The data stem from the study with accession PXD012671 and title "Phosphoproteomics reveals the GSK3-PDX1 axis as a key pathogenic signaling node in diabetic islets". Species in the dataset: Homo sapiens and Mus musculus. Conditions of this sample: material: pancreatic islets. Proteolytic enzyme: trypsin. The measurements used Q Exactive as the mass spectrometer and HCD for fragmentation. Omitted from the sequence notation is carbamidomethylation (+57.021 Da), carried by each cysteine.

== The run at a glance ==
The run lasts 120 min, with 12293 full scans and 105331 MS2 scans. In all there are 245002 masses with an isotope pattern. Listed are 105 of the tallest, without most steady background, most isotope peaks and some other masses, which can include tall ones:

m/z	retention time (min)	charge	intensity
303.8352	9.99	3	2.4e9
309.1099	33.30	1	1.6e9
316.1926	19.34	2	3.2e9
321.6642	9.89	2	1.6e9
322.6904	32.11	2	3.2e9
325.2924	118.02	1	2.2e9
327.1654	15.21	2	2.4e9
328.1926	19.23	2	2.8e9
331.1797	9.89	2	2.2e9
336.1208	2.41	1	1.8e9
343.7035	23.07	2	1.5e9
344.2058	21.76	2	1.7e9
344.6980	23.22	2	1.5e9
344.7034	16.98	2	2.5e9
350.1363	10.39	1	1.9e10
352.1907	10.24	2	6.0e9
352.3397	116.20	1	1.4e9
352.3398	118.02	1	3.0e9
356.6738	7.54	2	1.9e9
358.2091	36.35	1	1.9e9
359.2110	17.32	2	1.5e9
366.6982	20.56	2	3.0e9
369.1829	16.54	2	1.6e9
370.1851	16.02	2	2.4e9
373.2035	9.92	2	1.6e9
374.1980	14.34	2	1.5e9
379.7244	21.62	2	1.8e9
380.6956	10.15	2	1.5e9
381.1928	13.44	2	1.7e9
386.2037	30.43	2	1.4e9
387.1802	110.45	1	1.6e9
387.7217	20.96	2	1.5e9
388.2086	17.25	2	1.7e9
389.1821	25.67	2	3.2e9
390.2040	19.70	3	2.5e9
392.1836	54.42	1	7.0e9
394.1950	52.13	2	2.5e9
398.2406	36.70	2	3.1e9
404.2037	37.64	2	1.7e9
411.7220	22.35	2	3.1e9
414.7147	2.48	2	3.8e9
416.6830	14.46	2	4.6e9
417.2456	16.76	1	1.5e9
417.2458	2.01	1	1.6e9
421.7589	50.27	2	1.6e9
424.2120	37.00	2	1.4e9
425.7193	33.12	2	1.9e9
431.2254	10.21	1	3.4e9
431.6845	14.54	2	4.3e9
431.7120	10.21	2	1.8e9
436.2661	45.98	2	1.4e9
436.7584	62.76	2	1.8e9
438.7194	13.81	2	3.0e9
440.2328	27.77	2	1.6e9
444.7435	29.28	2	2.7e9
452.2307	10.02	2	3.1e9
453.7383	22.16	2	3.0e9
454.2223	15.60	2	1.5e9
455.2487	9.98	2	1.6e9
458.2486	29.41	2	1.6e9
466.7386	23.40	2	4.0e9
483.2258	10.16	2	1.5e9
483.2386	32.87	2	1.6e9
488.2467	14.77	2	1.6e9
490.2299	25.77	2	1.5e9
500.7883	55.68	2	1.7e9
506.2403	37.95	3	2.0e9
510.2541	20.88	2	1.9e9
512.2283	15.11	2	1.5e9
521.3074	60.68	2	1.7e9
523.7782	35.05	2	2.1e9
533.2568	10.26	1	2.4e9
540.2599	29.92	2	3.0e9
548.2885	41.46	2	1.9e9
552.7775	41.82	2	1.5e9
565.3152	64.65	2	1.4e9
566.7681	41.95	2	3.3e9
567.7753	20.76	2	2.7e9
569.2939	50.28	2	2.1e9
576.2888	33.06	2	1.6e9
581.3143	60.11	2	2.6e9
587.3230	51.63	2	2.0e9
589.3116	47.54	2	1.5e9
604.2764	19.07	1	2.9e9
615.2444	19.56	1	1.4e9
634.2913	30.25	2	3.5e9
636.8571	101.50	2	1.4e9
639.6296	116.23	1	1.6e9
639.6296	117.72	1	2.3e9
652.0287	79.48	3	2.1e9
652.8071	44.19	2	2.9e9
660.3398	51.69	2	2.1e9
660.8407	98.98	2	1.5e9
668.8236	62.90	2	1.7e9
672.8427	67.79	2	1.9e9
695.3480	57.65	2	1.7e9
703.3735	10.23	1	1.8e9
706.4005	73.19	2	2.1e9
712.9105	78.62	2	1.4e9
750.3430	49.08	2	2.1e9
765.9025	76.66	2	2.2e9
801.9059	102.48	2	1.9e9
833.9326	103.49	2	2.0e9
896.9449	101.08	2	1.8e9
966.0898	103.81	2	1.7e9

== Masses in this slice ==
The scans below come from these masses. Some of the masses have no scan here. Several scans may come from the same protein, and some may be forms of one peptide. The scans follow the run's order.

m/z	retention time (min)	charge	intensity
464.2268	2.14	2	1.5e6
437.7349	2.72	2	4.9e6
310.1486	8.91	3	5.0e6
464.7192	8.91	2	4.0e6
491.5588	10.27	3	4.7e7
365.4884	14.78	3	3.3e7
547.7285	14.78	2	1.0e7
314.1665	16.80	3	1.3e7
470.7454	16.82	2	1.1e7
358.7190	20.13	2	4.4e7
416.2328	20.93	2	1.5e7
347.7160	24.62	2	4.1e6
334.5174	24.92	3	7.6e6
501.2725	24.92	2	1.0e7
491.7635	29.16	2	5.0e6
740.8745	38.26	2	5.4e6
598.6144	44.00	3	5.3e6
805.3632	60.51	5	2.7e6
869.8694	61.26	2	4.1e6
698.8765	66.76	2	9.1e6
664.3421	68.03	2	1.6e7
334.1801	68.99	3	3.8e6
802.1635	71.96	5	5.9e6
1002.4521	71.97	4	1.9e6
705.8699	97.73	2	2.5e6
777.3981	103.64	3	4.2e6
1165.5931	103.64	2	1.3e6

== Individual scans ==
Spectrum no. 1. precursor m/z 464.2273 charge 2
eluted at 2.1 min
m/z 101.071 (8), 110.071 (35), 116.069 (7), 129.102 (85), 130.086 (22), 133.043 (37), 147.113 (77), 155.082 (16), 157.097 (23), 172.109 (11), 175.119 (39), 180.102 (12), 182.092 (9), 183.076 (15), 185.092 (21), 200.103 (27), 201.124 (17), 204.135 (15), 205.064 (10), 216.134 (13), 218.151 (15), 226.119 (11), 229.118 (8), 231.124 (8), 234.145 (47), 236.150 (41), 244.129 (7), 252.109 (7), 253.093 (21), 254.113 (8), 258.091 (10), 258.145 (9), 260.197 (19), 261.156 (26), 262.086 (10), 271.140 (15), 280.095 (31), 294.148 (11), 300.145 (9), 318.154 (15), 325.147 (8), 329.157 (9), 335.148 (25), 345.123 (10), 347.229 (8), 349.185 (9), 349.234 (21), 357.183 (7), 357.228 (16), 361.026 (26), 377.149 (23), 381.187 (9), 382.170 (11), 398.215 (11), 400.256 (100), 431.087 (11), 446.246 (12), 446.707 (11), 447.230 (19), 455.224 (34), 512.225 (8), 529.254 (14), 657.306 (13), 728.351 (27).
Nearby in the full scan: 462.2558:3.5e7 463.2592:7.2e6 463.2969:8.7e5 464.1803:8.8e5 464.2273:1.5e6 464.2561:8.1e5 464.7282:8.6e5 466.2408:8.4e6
Explained peaks: [(147.113, "y1"), (261.156, "y2"), (398.215, "y3"), (529.254, "y4"), (329.157, "y5^2"), (728.351, "y6"), (200.103, "b2"), (271.140, "b3"), (129.102, "y1-H2O"), (130.086, "y1-NH3"), (244.129, "y2-NH3"), (182.092, "b2-H2O"), (183.076, "b2-NH3"), (254.113, "b3-NH3"), (381.187, "b4-H2O"), (382.170, "b4-NH3"), (512.225, "b5-H2O"), (325.147, "b6-H2O^2"), (101.071, "a1"), (172.109, "a2"), (455.224, "parent-H2O^2"), (110.071, "imm. H")]
Potential peptides:
* QAAQMHNK | 99%

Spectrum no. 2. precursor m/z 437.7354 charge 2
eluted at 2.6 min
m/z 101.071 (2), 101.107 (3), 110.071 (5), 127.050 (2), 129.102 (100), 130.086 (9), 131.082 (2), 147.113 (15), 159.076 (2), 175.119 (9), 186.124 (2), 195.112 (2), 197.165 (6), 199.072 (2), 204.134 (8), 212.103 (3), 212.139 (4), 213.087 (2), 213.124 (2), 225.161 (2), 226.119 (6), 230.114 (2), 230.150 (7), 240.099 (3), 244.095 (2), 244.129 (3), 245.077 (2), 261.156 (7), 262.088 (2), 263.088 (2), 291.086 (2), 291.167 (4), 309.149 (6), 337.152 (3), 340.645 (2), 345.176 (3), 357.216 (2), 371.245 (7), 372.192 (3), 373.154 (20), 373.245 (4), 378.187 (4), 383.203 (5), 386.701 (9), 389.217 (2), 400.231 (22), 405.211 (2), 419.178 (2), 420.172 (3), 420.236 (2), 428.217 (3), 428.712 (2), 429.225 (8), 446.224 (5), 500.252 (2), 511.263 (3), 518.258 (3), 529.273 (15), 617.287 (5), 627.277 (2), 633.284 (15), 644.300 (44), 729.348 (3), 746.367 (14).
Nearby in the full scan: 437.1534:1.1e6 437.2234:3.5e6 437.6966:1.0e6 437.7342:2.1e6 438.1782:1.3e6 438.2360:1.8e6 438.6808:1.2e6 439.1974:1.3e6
Explained peaks: [(147.113, "y1"), (261.156, "y2"), (389.217, "y3"), (518.258, "y4"), (633.284, "y5"), (746.367, "y6"), (357.216, "b3"), (129.102, "y1-H2O"), (130.086, "y1-NH3"), (244.129, "y2-NH3"), (372.192, "y3-NH3"), (500.252, "y4-H2O"), (729.348, "y6-NH3"), (225.161, "b2-NH3"), (101.107, "a1"), (429.225, "parent-NH3^2"), (101.071, "imm. Q")]
Potential peptides:
* KIDEQNK | 99%
Probable second peptide in the scan: TKDEPQR (2+), giving y1 175.119, b2 230.150, b3 345.176, y3 400.231, y4 529.273, y5 644.300

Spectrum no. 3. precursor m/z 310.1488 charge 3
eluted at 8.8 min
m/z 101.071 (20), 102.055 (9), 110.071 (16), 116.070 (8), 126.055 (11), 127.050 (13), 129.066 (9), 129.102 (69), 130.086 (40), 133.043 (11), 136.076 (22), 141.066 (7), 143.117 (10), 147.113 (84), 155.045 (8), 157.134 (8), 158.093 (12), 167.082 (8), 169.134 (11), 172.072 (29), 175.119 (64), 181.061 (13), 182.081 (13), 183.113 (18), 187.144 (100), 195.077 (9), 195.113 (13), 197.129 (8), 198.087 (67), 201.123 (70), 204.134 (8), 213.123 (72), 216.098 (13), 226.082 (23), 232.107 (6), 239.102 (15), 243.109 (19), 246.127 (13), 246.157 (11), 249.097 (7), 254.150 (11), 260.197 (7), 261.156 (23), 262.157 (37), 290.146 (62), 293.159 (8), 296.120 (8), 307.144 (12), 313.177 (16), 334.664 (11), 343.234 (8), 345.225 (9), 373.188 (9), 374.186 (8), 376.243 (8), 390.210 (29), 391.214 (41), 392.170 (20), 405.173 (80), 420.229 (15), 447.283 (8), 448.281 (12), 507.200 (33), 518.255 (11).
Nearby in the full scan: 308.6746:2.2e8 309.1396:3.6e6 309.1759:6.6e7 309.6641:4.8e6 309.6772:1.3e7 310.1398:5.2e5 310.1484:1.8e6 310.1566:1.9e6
Explained peaks: [(147.113, "y1"), (260.197, "y2"), (420.229, "y3"), (243.109, "b2"), (129.102, "y1-H2O"), (130.086, "y1-NH3"), (334.664, "y5-H2O^2"), (392.170, "y6-NH3^2"), (226.082, "b2-NH3"), (101.071, "a1"), (102.055, "imm. E"), (110.071, "imm. H"), (133.043, "imm. C(cam)")]
Potential peptides:
* QNEHCLK | 90%

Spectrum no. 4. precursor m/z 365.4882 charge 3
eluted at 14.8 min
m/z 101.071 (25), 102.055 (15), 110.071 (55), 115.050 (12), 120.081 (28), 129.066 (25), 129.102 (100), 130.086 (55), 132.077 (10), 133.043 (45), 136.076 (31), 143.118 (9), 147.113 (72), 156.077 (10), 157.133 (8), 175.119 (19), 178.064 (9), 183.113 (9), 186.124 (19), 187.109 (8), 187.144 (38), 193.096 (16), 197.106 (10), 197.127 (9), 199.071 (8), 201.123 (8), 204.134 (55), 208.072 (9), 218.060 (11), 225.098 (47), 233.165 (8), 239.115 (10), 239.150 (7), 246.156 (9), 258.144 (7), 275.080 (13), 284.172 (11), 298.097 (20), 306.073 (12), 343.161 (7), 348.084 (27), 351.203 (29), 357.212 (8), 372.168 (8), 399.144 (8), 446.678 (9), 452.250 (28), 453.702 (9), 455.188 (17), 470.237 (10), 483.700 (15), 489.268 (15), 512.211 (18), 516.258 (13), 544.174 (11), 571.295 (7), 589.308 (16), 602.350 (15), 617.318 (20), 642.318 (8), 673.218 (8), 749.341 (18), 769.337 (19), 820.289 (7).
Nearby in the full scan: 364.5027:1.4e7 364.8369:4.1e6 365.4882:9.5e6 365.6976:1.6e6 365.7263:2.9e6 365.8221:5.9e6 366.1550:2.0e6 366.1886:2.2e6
Explained peaks: [(147.113, "y1"), (204.134, "y2"), (351.203, "y3"), (452.250, "y4"), (589.308, "y5"), (749.341, "y6"), (455.188, "y7^2"), (483.700, "y8^2"), (512.211, "y9^2"), (129.066, "b2"), (129.102, "y1-H2O"), (130.086, "y1-NH3"), (186.124, "y2-H2O"), (187.109, "y2-NH3"), (571.295, "y5-H2O"), (446.678, "y7-NH3^2"), (101.071, "a2"), (275.080, "internal-GGC"), (399.144, "internal-CHT"), (110.071, "imm. H"), (120.081, "imm. F"), (133.043, "imm. C(cam)")]
Potential peptides:
* AGGCCHTFGK | 99%

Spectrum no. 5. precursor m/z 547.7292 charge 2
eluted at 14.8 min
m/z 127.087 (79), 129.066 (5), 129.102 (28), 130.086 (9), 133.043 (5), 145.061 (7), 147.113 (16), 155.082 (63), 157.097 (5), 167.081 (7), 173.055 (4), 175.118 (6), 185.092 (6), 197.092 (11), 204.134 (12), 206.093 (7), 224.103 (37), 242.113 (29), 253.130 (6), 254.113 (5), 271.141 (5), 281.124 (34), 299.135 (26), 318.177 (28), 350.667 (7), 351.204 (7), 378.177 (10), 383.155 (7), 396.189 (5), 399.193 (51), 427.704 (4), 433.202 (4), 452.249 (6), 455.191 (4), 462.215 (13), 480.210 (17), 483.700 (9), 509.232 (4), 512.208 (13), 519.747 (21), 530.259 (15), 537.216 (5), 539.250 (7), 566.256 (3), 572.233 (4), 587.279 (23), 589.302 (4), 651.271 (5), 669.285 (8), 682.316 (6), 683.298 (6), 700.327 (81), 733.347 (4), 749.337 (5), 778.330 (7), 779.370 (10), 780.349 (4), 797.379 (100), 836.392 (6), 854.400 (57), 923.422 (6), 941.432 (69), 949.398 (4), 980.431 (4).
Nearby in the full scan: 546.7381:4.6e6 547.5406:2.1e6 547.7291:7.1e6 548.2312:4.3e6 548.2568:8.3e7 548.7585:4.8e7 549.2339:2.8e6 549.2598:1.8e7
The same neutral mass as scan 4, in a different charge state and at about the same time. Shared peaks include scan 4's y2, y3, y4, y5, y6, y7^2, y8^2 and y9^2.
Explained peaks: [(147.113, "y1"), (204.134, "y2"), (351.204, "y3"), (452.249, "y4"), (589.302, "y5"), (749.337, "y6"), (455.191, "y7^2"), (483.700, "y8^2"), (512.208, "y9^2"), (129.066, "b2"), (129.102, "y1-H2O"), (130.086, "y1-NH3"), (133.043, "imm. C(cam)")]
Potential peptides:
* AGGCCHTFGK | 90%

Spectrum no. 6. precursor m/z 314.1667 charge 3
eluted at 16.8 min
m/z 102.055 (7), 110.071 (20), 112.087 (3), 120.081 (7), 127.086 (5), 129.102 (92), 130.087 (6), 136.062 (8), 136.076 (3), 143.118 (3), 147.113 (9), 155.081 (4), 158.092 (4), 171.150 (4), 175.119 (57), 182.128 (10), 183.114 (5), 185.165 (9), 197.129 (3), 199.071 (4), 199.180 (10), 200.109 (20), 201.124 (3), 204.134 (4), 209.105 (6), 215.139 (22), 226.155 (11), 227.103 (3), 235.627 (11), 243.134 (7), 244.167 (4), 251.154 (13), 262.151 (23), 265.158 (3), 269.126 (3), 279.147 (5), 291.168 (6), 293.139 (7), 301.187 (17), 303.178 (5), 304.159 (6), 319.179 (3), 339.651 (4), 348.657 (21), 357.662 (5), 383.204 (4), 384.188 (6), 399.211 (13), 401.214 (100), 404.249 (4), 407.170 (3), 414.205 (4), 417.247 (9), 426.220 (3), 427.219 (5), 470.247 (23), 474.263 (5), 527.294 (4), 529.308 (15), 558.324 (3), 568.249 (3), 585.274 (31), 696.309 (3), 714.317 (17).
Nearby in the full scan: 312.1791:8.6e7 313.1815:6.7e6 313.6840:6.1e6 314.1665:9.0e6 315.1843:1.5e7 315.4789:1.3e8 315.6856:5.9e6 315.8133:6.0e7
Explained peaks: [(175.119, "y1"), (262.151, "y2"), (399.211, "y3"), (200.109, "y3^2"), (470.247, "y4"), (235.627, "y4^2"), (585.274, "y5"), (293.139, "y5^2"), (714.317, "y6"), (357.662, "y6^2"), (414.205, "y7^2"), (158.092, "y1-NH3"), (568.249, "y5-NH3"), (696.309, "y6-H2O"), (348.657, "y6-H2O^2"), (199.180, "a2"), (102.055, "imm. E"), (110.071, "imm. H"), (112.087, "imm. R-NH3")]
Potential peptides:
* ILEDAHSR | 99%

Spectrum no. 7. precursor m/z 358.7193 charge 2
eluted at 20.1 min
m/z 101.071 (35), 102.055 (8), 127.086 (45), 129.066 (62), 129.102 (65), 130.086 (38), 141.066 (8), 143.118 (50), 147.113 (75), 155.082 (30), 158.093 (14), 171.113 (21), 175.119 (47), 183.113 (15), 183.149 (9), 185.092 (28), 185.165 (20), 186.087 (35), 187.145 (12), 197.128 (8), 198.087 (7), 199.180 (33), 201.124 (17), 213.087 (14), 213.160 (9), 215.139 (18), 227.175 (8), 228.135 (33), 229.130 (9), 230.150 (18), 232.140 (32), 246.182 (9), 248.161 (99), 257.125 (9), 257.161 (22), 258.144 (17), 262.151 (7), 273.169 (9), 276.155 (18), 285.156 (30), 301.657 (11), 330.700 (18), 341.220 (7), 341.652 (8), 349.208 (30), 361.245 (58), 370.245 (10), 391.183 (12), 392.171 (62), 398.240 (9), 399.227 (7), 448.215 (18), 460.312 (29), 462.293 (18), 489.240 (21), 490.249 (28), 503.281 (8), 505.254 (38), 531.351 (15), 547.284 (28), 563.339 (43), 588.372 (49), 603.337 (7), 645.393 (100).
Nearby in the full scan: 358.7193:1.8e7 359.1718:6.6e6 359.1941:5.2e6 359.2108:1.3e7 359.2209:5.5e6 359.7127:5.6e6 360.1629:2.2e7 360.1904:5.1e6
Explained peaks: [(147.113, "y1"), (248.161, "y2"), (361.245, "y3"), (460.312, "y4"), (531.351, "y5"), (588.372, "y6"), (645.393, "y7"), (129.066, "b2"), (186.087, "b3"), (257.125, "b4"), (129.102, "y1-H2O"), (130.086, "y1-NH3"), (230.150, "y2-H2O"), (101.071, "a2"), (158.093, "a3"), (229.130, "a4"), (228.135, "internal-GAV"), (285.156, "internal-GGAV"), (341.220, "internal-GAVL")]
Potential peptides:
* AGGAVLTK | 99%

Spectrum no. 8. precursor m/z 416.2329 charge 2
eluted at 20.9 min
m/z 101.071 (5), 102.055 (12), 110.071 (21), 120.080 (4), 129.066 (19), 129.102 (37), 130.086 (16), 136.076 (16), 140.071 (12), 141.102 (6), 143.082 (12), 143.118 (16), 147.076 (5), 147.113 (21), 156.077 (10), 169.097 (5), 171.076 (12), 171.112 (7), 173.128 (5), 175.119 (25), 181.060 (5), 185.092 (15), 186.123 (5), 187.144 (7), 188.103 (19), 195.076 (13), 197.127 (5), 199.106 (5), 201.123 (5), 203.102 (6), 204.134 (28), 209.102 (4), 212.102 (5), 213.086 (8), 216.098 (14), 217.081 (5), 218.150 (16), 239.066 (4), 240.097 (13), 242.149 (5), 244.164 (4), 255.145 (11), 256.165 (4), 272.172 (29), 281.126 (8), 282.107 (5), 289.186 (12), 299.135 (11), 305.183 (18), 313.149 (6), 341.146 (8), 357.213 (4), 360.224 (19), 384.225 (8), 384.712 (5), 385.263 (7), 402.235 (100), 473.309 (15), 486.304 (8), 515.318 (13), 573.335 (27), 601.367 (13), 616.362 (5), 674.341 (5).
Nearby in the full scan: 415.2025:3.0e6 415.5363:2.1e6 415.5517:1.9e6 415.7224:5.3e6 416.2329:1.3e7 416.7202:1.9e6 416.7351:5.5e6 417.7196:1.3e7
Explained peaks: [(147.113, "y1"), (218.150, "y2"), (289.186, "y3"), (360.224, "y4"), (473.309, "y5"), (601.367, "y7"), (129.102, "y1-H2O"), (130.086, "y1-NH3"), (201.123, "y2-NH3"), (213.086, "b2-H2O"), (341.146, "b4-H2O"), (102.055, "a1"), (203.102, "a2")]
Potential peptides:
* ETGALAAAK | 99%

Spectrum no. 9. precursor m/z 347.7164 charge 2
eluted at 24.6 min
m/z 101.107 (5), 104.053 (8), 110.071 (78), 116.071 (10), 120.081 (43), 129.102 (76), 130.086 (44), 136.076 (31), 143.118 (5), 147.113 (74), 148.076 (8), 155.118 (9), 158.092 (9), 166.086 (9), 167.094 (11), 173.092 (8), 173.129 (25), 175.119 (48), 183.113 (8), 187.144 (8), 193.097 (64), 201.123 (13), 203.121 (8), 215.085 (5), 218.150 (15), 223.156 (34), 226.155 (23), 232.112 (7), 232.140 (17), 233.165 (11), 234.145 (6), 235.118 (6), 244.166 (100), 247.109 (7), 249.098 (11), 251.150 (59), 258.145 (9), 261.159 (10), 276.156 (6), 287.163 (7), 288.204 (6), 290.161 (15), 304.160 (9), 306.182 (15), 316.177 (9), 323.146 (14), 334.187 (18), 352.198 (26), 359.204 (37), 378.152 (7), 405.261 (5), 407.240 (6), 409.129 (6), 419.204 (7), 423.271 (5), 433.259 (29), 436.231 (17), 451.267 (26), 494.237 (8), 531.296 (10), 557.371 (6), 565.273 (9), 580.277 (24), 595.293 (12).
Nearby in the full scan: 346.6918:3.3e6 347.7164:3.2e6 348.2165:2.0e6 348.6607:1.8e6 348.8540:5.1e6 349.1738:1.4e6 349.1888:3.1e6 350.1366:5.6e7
Explained peaks: [(147.113, "y1"), (244.166, "y2"), (226.155, "b2"), (451.267, "b5"), (129.102, "y1-H2O"), (130.086, "y1-NH3"), (306.182, "b3-NH3"), (433.259, "b5-H2O"), (531.296, "b6-NH3"), (101.107, "a1"), (423.271, "a5")]
Potential peptides:
* KPPAGPK | 55%
* anything else | 45%

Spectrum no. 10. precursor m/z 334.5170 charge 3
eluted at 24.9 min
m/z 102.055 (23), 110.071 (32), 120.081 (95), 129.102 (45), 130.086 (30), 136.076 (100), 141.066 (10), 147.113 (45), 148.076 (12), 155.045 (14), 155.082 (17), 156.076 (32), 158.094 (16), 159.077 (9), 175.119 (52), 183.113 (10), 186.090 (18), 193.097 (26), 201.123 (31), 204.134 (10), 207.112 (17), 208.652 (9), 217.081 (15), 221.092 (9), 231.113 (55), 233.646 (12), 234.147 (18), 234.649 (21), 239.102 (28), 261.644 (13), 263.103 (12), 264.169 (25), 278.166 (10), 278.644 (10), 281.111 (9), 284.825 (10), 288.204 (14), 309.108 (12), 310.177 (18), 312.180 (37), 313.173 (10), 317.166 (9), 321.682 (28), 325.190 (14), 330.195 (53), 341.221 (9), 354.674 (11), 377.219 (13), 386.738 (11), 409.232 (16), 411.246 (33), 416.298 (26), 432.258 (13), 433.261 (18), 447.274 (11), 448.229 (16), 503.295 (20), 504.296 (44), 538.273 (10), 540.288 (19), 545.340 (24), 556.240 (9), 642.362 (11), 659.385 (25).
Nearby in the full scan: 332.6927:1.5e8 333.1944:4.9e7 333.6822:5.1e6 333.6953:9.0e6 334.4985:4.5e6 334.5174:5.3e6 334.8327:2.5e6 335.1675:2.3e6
Explained peaks: [(147.113, "y1"), (416.298, "y3"), (208.652, "y3^2"), (545.340, "y4"), (659.385, "y5"), (330.195, "y5^2"), (386.738, "y6^2"), (129.102, "y1-H2O"), (130.086, "y1-NH3"), (264.169, "y4-H2O^2"), (642.362, "y5-NH3"), (321.682, "y5-NH3^2"), (102.055, "imm. E")]
Potential peptides:
* NDLNELRK | 99%

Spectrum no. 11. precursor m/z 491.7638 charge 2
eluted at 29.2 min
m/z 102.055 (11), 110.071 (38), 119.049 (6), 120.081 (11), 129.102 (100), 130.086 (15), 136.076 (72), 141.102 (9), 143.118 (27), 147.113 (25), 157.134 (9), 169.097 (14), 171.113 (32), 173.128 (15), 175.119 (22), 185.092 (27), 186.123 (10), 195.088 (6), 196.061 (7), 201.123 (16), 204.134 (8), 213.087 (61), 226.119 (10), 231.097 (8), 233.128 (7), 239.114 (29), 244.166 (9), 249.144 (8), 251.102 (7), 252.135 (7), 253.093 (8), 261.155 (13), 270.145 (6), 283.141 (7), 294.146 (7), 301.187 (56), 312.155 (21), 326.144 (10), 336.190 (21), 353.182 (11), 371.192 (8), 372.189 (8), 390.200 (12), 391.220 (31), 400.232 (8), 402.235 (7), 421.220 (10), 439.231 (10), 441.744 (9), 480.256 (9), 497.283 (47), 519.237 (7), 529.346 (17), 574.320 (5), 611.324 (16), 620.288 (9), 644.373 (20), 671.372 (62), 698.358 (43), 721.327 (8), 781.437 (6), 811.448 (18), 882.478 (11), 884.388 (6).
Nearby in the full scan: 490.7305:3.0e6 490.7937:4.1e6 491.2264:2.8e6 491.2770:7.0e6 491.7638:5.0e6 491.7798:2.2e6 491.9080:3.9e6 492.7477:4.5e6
Explained peaks: [(147.113, "y1"), (204.134, "y2"), (301.187, "y3"), (402.235, "y4"), (574.320, "y6"), (671.372, "y7"), (336.190, "y7^2"), (213.087, "b2"), (312.155, "b3"), (129.102, "y1-H2O"), (130.086, "y1-NH3"), (186.123, "y2-H2O"), (294.146, "b3-H2O"), (185.092, "a2"), (252.135, "internal-PAT-H2O"), (270.145, "internal-PAT"), (371.192, "internal-PATT")]
Potential peptides:
* DPVPATTPGK | 99%

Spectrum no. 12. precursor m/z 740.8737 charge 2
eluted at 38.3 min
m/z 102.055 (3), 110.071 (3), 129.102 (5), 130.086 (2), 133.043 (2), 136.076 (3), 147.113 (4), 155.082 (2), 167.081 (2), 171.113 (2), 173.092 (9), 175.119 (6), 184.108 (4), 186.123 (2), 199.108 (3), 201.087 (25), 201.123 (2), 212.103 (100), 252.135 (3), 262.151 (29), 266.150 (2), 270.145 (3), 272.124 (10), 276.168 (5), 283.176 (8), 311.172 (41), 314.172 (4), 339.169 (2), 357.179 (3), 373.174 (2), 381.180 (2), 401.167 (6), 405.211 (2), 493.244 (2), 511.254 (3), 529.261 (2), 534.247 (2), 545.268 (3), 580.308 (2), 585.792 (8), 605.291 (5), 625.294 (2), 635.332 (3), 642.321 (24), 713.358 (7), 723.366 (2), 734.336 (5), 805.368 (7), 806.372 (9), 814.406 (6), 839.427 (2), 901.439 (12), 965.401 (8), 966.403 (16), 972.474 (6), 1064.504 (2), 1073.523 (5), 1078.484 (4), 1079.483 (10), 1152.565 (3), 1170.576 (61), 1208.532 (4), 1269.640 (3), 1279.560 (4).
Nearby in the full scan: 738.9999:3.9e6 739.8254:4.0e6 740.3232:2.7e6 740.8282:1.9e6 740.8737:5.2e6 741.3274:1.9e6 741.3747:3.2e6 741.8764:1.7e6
Explained peaks: [(175.119, "y1"), (262.151, "y2"), (545.268, "y5"), (642.321, "y6"), (713.358, "y7"), (357.179, "y7^2"), (814.406, "y8"), (901.439, "y9"), (972.474, "y10"), (1073.523, "y11"), (1170.576, "y12"), (585.792, "y12^2"), (1269.640, "y13"), (635.332, "y13^2"), (212.103, "b2"), (311.172, "b3"), (580.308, "b6"), (839.427, "b9"), (625.294, "y6-NH3"), (1152.565, "y12-H2O"), (184.108, "a2"), (283.176, "a3"), (155.082, "internal-TA-H2O"), (171.113, "internal-PT-CO"), (173.092, "internal-TA"), (199.108, "internal-PT"), (252.135, "internal-PTA-H2O"), (266.150, "internal-APP"), (270.145, "internal-PTA"), (381.180, "internal-PPAD"), (529.261, "internal-PTASTA")]
Potential peptides:
* PNVPTASTAPPADSR | 99%

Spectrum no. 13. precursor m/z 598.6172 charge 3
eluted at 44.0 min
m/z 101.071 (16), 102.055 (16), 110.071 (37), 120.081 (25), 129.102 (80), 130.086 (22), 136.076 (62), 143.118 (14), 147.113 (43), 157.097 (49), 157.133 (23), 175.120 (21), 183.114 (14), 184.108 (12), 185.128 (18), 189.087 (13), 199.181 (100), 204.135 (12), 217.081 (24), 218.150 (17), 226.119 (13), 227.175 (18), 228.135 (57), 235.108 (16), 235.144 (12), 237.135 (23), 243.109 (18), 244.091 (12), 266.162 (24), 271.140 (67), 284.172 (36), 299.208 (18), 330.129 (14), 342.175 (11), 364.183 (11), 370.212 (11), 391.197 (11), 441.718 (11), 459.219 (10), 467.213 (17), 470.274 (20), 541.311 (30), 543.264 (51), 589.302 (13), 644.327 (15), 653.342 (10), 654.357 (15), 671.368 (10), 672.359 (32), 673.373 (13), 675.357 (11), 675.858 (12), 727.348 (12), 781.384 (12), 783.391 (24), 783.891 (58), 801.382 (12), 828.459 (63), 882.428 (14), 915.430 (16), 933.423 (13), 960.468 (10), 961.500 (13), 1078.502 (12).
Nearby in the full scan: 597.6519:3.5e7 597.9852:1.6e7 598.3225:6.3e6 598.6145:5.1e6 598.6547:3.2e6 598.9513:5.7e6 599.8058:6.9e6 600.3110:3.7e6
Explained peaks: nothing assigned
Potential peptides: no peptide assigned

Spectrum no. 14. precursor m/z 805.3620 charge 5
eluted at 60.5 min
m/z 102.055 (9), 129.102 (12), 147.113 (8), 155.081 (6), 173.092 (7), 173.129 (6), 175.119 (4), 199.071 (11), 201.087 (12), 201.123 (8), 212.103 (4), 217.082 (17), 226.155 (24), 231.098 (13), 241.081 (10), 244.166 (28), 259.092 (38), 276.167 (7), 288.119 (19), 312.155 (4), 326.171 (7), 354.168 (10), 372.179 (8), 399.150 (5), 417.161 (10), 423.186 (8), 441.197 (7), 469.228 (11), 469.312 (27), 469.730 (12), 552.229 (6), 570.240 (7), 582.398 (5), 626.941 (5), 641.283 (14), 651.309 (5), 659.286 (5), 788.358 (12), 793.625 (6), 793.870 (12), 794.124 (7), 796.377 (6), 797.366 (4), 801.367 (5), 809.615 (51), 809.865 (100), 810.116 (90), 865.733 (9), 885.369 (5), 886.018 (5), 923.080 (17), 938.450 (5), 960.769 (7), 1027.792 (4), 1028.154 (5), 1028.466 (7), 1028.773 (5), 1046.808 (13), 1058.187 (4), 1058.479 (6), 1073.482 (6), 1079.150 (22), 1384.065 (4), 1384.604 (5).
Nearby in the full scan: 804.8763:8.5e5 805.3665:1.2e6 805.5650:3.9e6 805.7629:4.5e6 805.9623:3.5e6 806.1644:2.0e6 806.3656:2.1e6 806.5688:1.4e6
Explained peaks: [(147.113, "y1"), (244.166, "y2"), (469.312, "y4"), (582.398, "y5"), (865.733, "y22^3"), (923.080, "y24^3"), (960.769, "y25^3"), (1027.792, "y28^3"), (1046.808, "y29^3"), (1079.150, "y30^3"), (259.092, "b2"), (372.179, "b3"), (659.286, "b6"), (885.369, "b8"), (129.102, "y1-H2O"), (226.155, "y2-H2O"), (241.081, "b2-H2O"), (354.168, "b3-H2O"), (441.197, "b4-H2O"), (570.240, "b5-H2O"), (641.283, "b6-H2O"), (102.055, "a1"), (231.098, "a2"), (212.103, "internal-PGG"), (288.119, "internal-SEA"), (417.161, "internal-SEAE"), (469.228, "internal-EEIP")]
Potential peptides:
* EEISEAEPGGGSLGDGRPPEESAHEMM[Oxidation]EEEEEIPKPK | 50%
* EEISEAEPGGGSLGDGRPPEESAHEM[Oxidation]MEEEEEIPKPK | 40%

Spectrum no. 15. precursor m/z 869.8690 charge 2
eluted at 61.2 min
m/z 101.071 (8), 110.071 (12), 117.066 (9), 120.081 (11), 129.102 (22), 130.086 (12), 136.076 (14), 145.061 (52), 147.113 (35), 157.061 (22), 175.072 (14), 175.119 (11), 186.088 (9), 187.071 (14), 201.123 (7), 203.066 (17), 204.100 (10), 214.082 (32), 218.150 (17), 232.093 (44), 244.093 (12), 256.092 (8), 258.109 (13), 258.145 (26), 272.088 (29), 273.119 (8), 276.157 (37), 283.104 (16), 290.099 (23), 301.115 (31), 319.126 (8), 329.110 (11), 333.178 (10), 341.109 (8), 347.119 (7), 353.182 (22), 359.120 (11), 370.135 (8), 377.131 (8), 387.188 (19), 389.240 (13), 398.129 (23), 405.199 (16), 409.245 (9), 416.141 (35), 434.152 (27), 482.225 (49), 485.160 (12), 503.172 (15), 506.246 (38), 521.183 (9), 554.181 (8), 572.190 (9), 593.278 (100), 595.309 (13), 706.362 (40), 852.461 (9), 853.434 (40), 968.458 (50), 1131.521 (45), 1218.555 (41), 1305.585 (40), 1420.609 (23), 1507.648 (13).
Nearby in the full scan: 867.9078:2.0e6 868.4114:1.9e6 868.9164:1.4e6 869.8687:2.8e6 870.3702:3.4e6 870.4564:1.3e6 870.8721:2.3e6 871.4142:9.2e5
Explained peaks: [(147.113, "y1"), (276.157, "y2"), (405.199, "y3"), (506.246, "y4"), (593.278, "y5"), (706.362, "y6"), (853.434, "y7"), (968.458, "y8"), (1131.521, "y9"), (1218.555, "y10"), (1305.585, "y11"), (1420.609, "y12"), (1507.648, "y13"), (145.061, "b2"), (232.093, "b3"), (319.126, "b4"), (434.152, "b5"), (521.183, "b6"), (129.102, "y1-H2O"), (130.086, "y1-NH3"), (258.145, "y2-H2O"), (387.188, "y3-H2O"), (214.082, "b3-H2O"), (301.115, "b4-H2O"), (416.141, "b5-H2O"), (503.172, "b6-H2O"), (117.066, "a2"), (204.100, "a3"), (157.061, "internal-SS-H2O"), (175.072, "internal-SS"), (201.123, "internal-LS"), (203.066, "internal-SD"), (272.088, "internal-SSD-H2O"), (290.099, "internal-SSD"), (347.119, "internal-GSSD"), (377.131, "internal-SSDS"), (120.081, "imm. F"), (136.076, "imm. Y")]
Potential peptides:
* SGSSDSSYDFLSTEEK | 99%

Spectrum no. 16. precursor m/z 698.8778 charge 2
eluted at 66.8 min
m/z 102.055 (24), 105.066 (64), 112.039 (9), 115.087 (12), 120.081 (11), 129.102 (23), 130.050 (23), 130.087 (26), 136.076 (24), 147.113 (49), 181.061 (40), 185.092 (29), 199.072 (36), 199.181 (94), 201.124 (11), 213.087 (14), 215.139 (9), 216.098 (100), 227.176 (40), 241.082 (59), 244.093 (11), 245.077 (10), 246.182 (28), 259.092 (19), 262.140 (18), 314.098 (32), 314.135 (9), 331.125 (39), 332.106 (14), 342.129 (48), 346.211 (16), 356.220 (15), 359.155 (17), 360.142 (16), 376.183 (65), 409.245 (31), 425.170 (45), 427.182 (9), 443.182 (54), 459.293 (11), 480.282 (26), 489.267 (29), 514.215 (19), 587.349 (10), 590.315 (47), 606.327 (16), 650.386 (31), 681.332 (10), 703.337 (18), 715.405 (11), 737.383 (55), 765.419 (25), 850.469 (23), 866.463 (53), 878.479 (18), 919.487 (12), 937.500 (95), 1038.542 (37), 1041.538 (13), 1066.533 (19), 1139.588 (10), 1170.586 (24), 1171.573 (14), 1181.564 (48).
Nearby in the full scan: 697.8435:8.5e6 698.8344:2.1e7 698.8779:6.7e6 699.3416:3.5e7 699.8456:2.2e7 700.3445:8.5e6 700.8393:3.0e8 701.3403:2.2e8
Explained peaks: [(147.113, "y1"), (346.211, "y3"), (459.293, "y4"), (587.349, "y5"), (715.405, "y6"), (878.479, "y7"), (1041.538, "y8"), (1170.586, "y9"), (227.176, "b2"), (356.220, "b3"), (129.102, "y1-H2O"), (130.087, "y1-NH3"), (199.181, "a2"), (102.055, "imm. E"), (136.076, "imm. Y")]
Potential peptides:
* LIEYYQQLAQK | 99%

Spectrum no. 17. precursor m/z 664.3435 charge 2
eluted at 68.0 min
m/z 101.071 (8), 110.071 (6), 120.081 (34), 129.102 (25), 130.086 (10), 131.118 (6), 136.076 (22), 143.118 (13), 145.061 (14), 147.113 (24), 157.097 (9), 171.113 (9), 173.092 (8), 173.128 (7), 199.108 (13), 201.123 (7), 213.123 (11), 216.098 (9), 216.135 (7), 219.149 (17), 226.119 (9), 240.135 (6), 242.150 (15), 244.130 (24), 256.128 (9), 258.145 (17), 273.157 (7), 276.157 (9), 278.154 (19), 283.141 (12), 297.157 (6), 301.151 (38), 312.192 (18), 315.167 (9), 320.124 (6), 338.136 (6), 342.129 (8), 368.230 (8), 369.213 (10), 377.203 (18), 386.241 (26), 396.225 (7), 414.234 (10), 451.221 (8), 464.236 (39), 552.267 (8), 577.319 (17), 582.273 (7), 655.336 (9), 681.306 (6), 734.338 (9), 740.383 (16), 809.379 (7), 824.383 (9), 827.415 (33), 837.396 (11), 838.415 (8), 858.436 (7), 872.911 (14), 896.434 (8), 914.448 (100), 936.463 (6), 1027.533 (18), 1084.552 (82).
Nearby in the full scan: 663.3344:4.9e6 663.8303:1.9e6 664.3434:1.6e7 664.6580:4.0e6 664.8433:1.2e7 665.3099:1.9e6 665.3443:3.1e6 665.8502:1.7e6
Explained peaks: [(147.113, "y1"), (276.157, "y2"), (377.203, "y3"), (464.236, "y4"), (577.319, "y5"), (740.383, "y6"), (827.415, "y7"), (914.448, "y8"), (1027.533, "y9"), (1084.552, "y10"), (145.061, "b2"), (244.130, "b3"), (301.151, "b4"), (414.234, "b5"), (129.102, "y1-H2O"), (130.086, "y1-NH3"), (258.145, "y2-H2O"), (896.434, "y8-H2O"), (226.119, "b3-H2O"), (283.141, "b4-H2O"), (396.225, "b5-H2O"), (216.135, "a3"), (273.157, "a4"), (386.241, "a5"), (655.336, "parent-H2O^2"), (143.118, "internal-GL-CO"), (157.097, "internal-GV"), (171.113, "internal-GL"), (173.128, "internal-LS-CO"), (201.123, "internal-LS"), (320.124, "internal-SSY-H2O"), (338.136, "internal-SSY"), (451.221, "internal-LSSY"), (136.076, "imm. Y")]
Potential peptides:
* SGVGLSSYLSTEK | 99%

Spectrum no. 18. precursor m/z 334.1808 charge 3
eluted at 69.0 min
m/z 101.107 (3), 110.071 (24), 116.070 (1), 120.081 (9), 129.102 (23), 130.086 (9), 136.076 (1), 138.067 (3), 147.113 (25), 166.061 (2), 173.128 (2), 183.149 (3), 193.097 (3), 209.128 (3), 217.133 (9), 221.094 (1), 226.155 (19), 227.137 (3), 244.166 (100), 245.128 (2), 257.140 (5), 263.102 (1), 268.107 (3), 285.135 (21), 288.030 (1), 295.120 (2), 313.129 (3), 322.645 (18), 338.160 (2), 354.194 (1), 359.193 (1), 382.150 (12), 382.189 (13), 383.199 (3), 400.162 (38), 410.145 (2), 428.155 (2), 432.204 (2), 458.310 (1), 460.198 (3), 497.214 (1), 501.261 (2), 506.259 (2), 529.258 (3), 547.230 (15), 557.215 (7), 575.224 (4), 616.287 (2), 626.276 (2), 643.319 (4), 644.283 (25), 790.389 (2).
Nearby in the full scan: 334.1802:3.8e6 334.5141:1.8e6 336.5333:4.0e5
Explained peaks: [(147.113, "y1"), (244.166, "y2"), (359.193, "y3"), (506.259, "y4"), (643.319, "y5"), (790.389, "y6"), (129.102, "y1-H2O"), (130.086, "y1-NH3"), (226.155, "y2-H2O"), (227.137, "y2-NH3"), (183.149, "a2"), (217.133, "internal-PF-CO"), (245.128, "internal-PF"), (257.140, "internal-FH-CO"), (263.102, "internal-FD"), (285.135, "internal-FH"), (382.189, "internal-PFH"), (400.162, "internal-HFD"), (432.204, "internal-FHF"), (497.214, "internal-HFDP"), (529.258, "internal-PFHF"), (547.230, "internal-FHFD"), (644.283, "internal-PFHFD"), (101.107, "imm. K"), (110.071, "imm. H"), (120.081, "imm. F")]
Potential peptides:
* LPFHFDPK | 99%

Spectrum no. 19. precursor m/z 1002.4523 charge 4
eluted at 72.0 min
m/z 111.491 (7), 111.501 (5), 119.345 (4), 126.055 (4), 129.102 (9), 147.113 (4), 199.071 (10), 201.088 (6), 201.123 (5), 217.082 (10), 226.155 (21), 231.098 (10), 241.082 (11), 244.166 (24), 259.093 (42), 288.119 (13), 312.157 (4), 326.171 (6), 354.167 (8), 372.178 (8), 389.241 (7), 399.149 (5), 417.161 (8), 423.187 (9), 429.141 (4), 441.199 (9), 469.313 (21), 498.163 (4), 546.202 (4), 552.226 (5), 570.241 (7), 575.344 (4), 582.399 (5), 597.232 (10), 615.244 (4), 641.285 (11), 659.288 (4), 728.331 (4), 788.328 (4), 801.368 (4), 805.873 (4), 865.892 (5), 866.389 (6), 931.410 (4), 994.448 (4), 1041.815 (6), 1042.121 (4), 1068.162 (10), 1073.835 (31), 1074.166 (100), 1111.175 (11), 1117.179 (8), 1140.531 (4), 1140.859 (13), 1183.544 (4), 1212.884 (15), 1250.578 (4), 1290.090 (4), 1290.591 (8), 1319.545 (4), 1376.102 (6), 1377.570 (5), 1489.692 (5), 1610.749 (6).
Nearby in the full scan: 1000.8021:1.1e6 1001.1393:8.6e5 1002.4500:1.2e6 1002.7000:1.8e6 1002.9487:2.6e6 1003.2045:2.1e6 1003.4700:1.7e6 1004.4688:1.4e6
Explained peaks: [(147.113, "y1"), (244.166, "y2"), (469.313, "y4"), (582.399, "y5"), (1489.692, "y12"), (1183.544, "y20^2"), (1290.090, "y22^2"), (1376.102, "y24^2"), (1073.835, "y30^3"), (1140.531, "y32^3"), (259.093, "b2"), (372.178, "b3"), (659.288, "b6"), (788.328, "b7"), (129.102, "y1-H2O"), (226.155, "y2-H2O"), (801.368, "y13-NH3^2"), (241.082, "b2-H2O"), (354.167, "b3-H2O"), (441.199, "b4-H2O"), (570.241, "b5-H2O"), (641.285, "b6-H2O"), (231.098, "a2"), (288.119, "internal-SEA"), (417.161, "internal-SEAE"), (1074.166, "y30^3 iso1"), (1140.859, "y32^3 iso1"), (1290.591, "y22^2 iso1")]
Potential peptides:
* EEISEAEPGGGSLGDGRPPEESAHEMMEEEEEIPKPK | 90%

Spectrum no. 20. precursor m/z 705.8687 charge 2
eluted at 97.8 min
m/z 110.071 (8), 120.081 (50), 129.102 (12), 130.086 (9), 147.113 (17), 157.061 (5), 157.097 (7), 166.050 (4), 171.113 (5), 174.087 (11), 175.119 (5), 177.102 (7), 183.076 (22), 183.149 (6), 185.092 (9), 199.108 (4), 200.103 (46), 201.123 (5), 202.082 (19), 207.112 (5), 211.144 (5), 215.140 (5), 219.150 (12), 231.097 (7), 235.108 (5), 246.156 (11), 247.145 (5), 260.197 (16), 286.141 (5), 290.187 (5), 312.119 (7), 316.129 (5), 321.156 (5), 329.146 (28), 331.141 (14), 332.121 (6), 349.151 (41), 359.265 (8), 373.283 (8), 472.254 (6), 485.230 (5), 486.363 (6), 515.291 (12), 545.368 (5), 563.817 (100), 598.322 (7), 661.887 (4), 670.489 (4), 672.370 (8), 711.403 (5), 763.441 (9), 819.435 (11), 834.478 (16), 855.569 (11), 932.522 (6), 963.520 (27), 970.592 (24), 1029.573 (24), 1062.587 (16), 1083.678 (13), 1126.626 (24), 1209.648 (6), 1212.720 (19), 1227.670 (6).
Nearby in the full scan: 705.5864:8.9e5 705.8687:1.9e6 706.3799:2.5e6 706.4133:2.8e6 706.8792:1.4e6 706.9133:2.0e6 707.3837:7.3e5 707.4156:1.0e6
Explained peaks: [(147.113, "y1"), (260.197, "y2"), (359.265, "y3"), (545.368, "y5"), (763.441, "y7"), (834.478, "y8"), (963.520, "y9"), (1062.587, "y10"), (1209.648, "y11"), (202.082, "b2"), (349.151, "b3"), (129.102, "y1-H2O"), (130.086, "y1-NH3"), (331.141, "b3-H2O"), (332.121, "b3-NH3"), (174.087, "a2"), (321.156, "a3"), (120.081, "imm. F")]
Potential peptides:
* NSFVEASMSVVLK | 99%
Probable second peptide in the scan: AQEIDGQALLLLK (2+), giving b2 200.103, b3 329.146, y3 373.283, y4 486.363, y6 670.489, y8 855.569, y9 970.592, y10 1083.678, y11 1212.720

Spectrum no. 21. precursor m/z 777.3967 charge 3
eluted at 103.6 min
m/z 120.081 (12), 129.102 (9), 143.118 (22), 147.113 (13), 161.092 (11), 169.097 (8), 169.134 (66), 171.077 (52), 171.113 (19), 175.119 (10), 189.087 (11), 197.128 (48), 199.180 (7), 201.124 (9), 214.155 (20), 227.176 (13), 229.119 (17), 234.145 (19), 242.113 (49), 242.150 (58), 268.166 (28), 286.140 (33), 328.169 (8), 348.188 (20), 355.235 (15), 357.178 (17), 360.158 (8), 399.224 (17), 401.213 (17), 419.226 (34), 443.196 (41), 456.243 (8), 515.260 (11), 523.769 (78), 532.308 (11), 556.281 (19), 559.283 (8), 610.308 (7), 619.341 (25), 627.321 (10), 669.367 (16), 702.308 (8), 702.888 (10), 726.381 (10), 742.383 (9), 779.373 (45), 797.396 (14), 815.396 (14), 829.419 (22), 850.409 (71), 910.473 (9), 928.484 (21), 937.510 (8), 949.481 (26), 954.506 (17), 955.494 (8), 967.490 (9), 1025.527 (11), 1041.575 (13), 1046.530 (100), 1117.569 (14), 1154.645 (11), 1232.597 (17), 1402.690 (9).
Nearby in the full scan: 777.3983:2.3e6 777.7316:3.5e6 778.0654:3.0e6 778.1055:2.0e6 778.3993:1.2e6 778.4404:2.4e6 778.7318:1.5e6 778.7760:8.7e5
Explained peaks: [(147.113, "y1"), (234.145, "y2"), (348.188, "y3"), (419.226, "y4"), (532.308, "y5"), (619.341, "y6"), (779.373, "y7"), (850.409, "y8"), (949.481, "y9"), (1046.530, "y10"), (523.769, "y10^2"), (1117.569, "y11"), (559.283, "y11^2"), (1232.597, "y12"), (1402.690, "y14"), (189.087, "b2"), (357.178, "b4"), (456.243, "b5"), (702.308, "b7"), (815.396, "b8"), (928.484, "b9"), (129.102, "y1-H2O"), (401.213, "y4-H2O"), (515.260, "y10-NH3^2"), (171.077, "b2-H2O"), (242.113, "b3-H2O"), (910.473, "b9-H2O"), (967.490, "b10-H2O"), (161.092, "a2"), (143.118, "internal-LG-CO"), (169.097, "internal-AP"), (169.134, "internal-PV-CO"), (171.113, "internal-LG"), (197.128, "internal-PV"), (199.180, "internal-LL-CO"), (201.124, "internal-SI"), (227.176, "internal-LL"), (229.119, "internal-DL"), (268.166, "internal-APV"), (286.140, "internal-GLD"), (328.169, "internal-PVM"), (360.158, "internal-MDL"), (399.224, "internal-DLLG"), (443.196, "internal-PVMD"), (556.281, "internal-PVMDL"), (669.367, "internal-PVMDLL")]
Potential peptides:
* STAPVMDLLGLDAPVACSIANSK | 99%

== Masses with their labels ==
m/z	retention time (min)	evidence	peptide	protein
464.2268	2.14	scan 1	QAAQMHNK	FRYL
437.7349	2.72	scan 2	KIDEQNK	MYO5B
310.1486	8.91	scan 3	QNEHCLK	MYO5B
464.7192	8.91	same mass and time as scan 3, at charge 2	QNEHCLK	MYO5B
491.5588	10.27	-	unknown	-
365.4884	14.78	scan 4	AGGCCHTFGK	RETSAT
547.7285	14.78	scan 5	AGGCCHTFGK	RETSAT
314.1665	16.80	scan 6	ILEDAHSR	MYO5B
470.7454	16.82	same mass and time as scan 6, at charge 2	ILEDAHSR	MYO5B
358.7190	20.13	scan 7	AGGAVLTK	RETSAT
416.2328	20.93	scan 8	ETGALAAAK	STK10
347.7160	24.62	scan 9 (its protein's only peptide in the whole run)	KPPAGPK (uncertain)	Eaf1 (or a close relative), if the peptide is right (rests on one peptide)
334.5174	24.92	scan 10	NDLNELRK	MYO5B
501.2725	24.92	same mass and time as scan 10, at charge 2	NDLNELRK	MYO5B
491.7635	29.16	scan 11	DPVPATTPGK	MYO5B
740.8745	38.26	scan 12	PNVPTASTAPPADSR	PPP1R12C
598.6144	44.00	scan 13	unknown	-
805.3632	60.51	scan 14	EEISEAEPGGGSLGDGRPPEESAHEMM[Oxidation]EEEEEIPKPK (site uncertain)	GSPT1
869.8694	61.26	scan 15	SGSSDSSYDFLSTEEK	SARG
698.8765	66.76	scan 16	LIEYYQQLAQK	DCTN4
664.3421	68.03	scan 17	SGVGLSSYLSTEK	SARG
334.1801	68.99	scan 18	LPFHFDPK	MYO5B
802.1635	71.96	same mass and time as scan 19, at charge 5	EEISEAEPGGGSLGDGRPPEESAHEMMEEEEEIPKPK	GSPT1
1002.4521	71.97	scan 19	EEISEAEPGGGSLGDGRPPEESAHEMMEEEEEIPKPK	GSPT1
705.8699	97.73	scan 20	NSFVEASMSVVLK	RETSAT
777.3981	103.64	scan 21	STAPVMDLLGLDAPVACSIANSK	SMAP2
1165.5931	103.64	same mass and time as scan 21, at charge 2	STAPVMDLLGLDAPVACSIANSK	SMAP2

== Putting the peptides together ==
- Scans 2, 3, 6, 10, 11 and 18: 6 peptides of Unconventional myosin-Vb (MYO5B, Q9ULV0). These scans cover residues 597-606, 665-672, 933-939, 1001-1008, 1214-1221 and 1577-1583 of its 1848 residues.
- Scans 4, 5, 7 and 20: 3 peptides of All-trans-retinol 13,14-reductase (RETSAT, Q6NUM9). These scans cover residues 102-111, 310-317 and 491-503 of its 610 residues.
- Scans 15 and 17: 2 peptides of Specifically androgen-regulated gene protein (SARG, Q9BW04). These scans cover residues 33-48 and 487-499 of its 601 residues.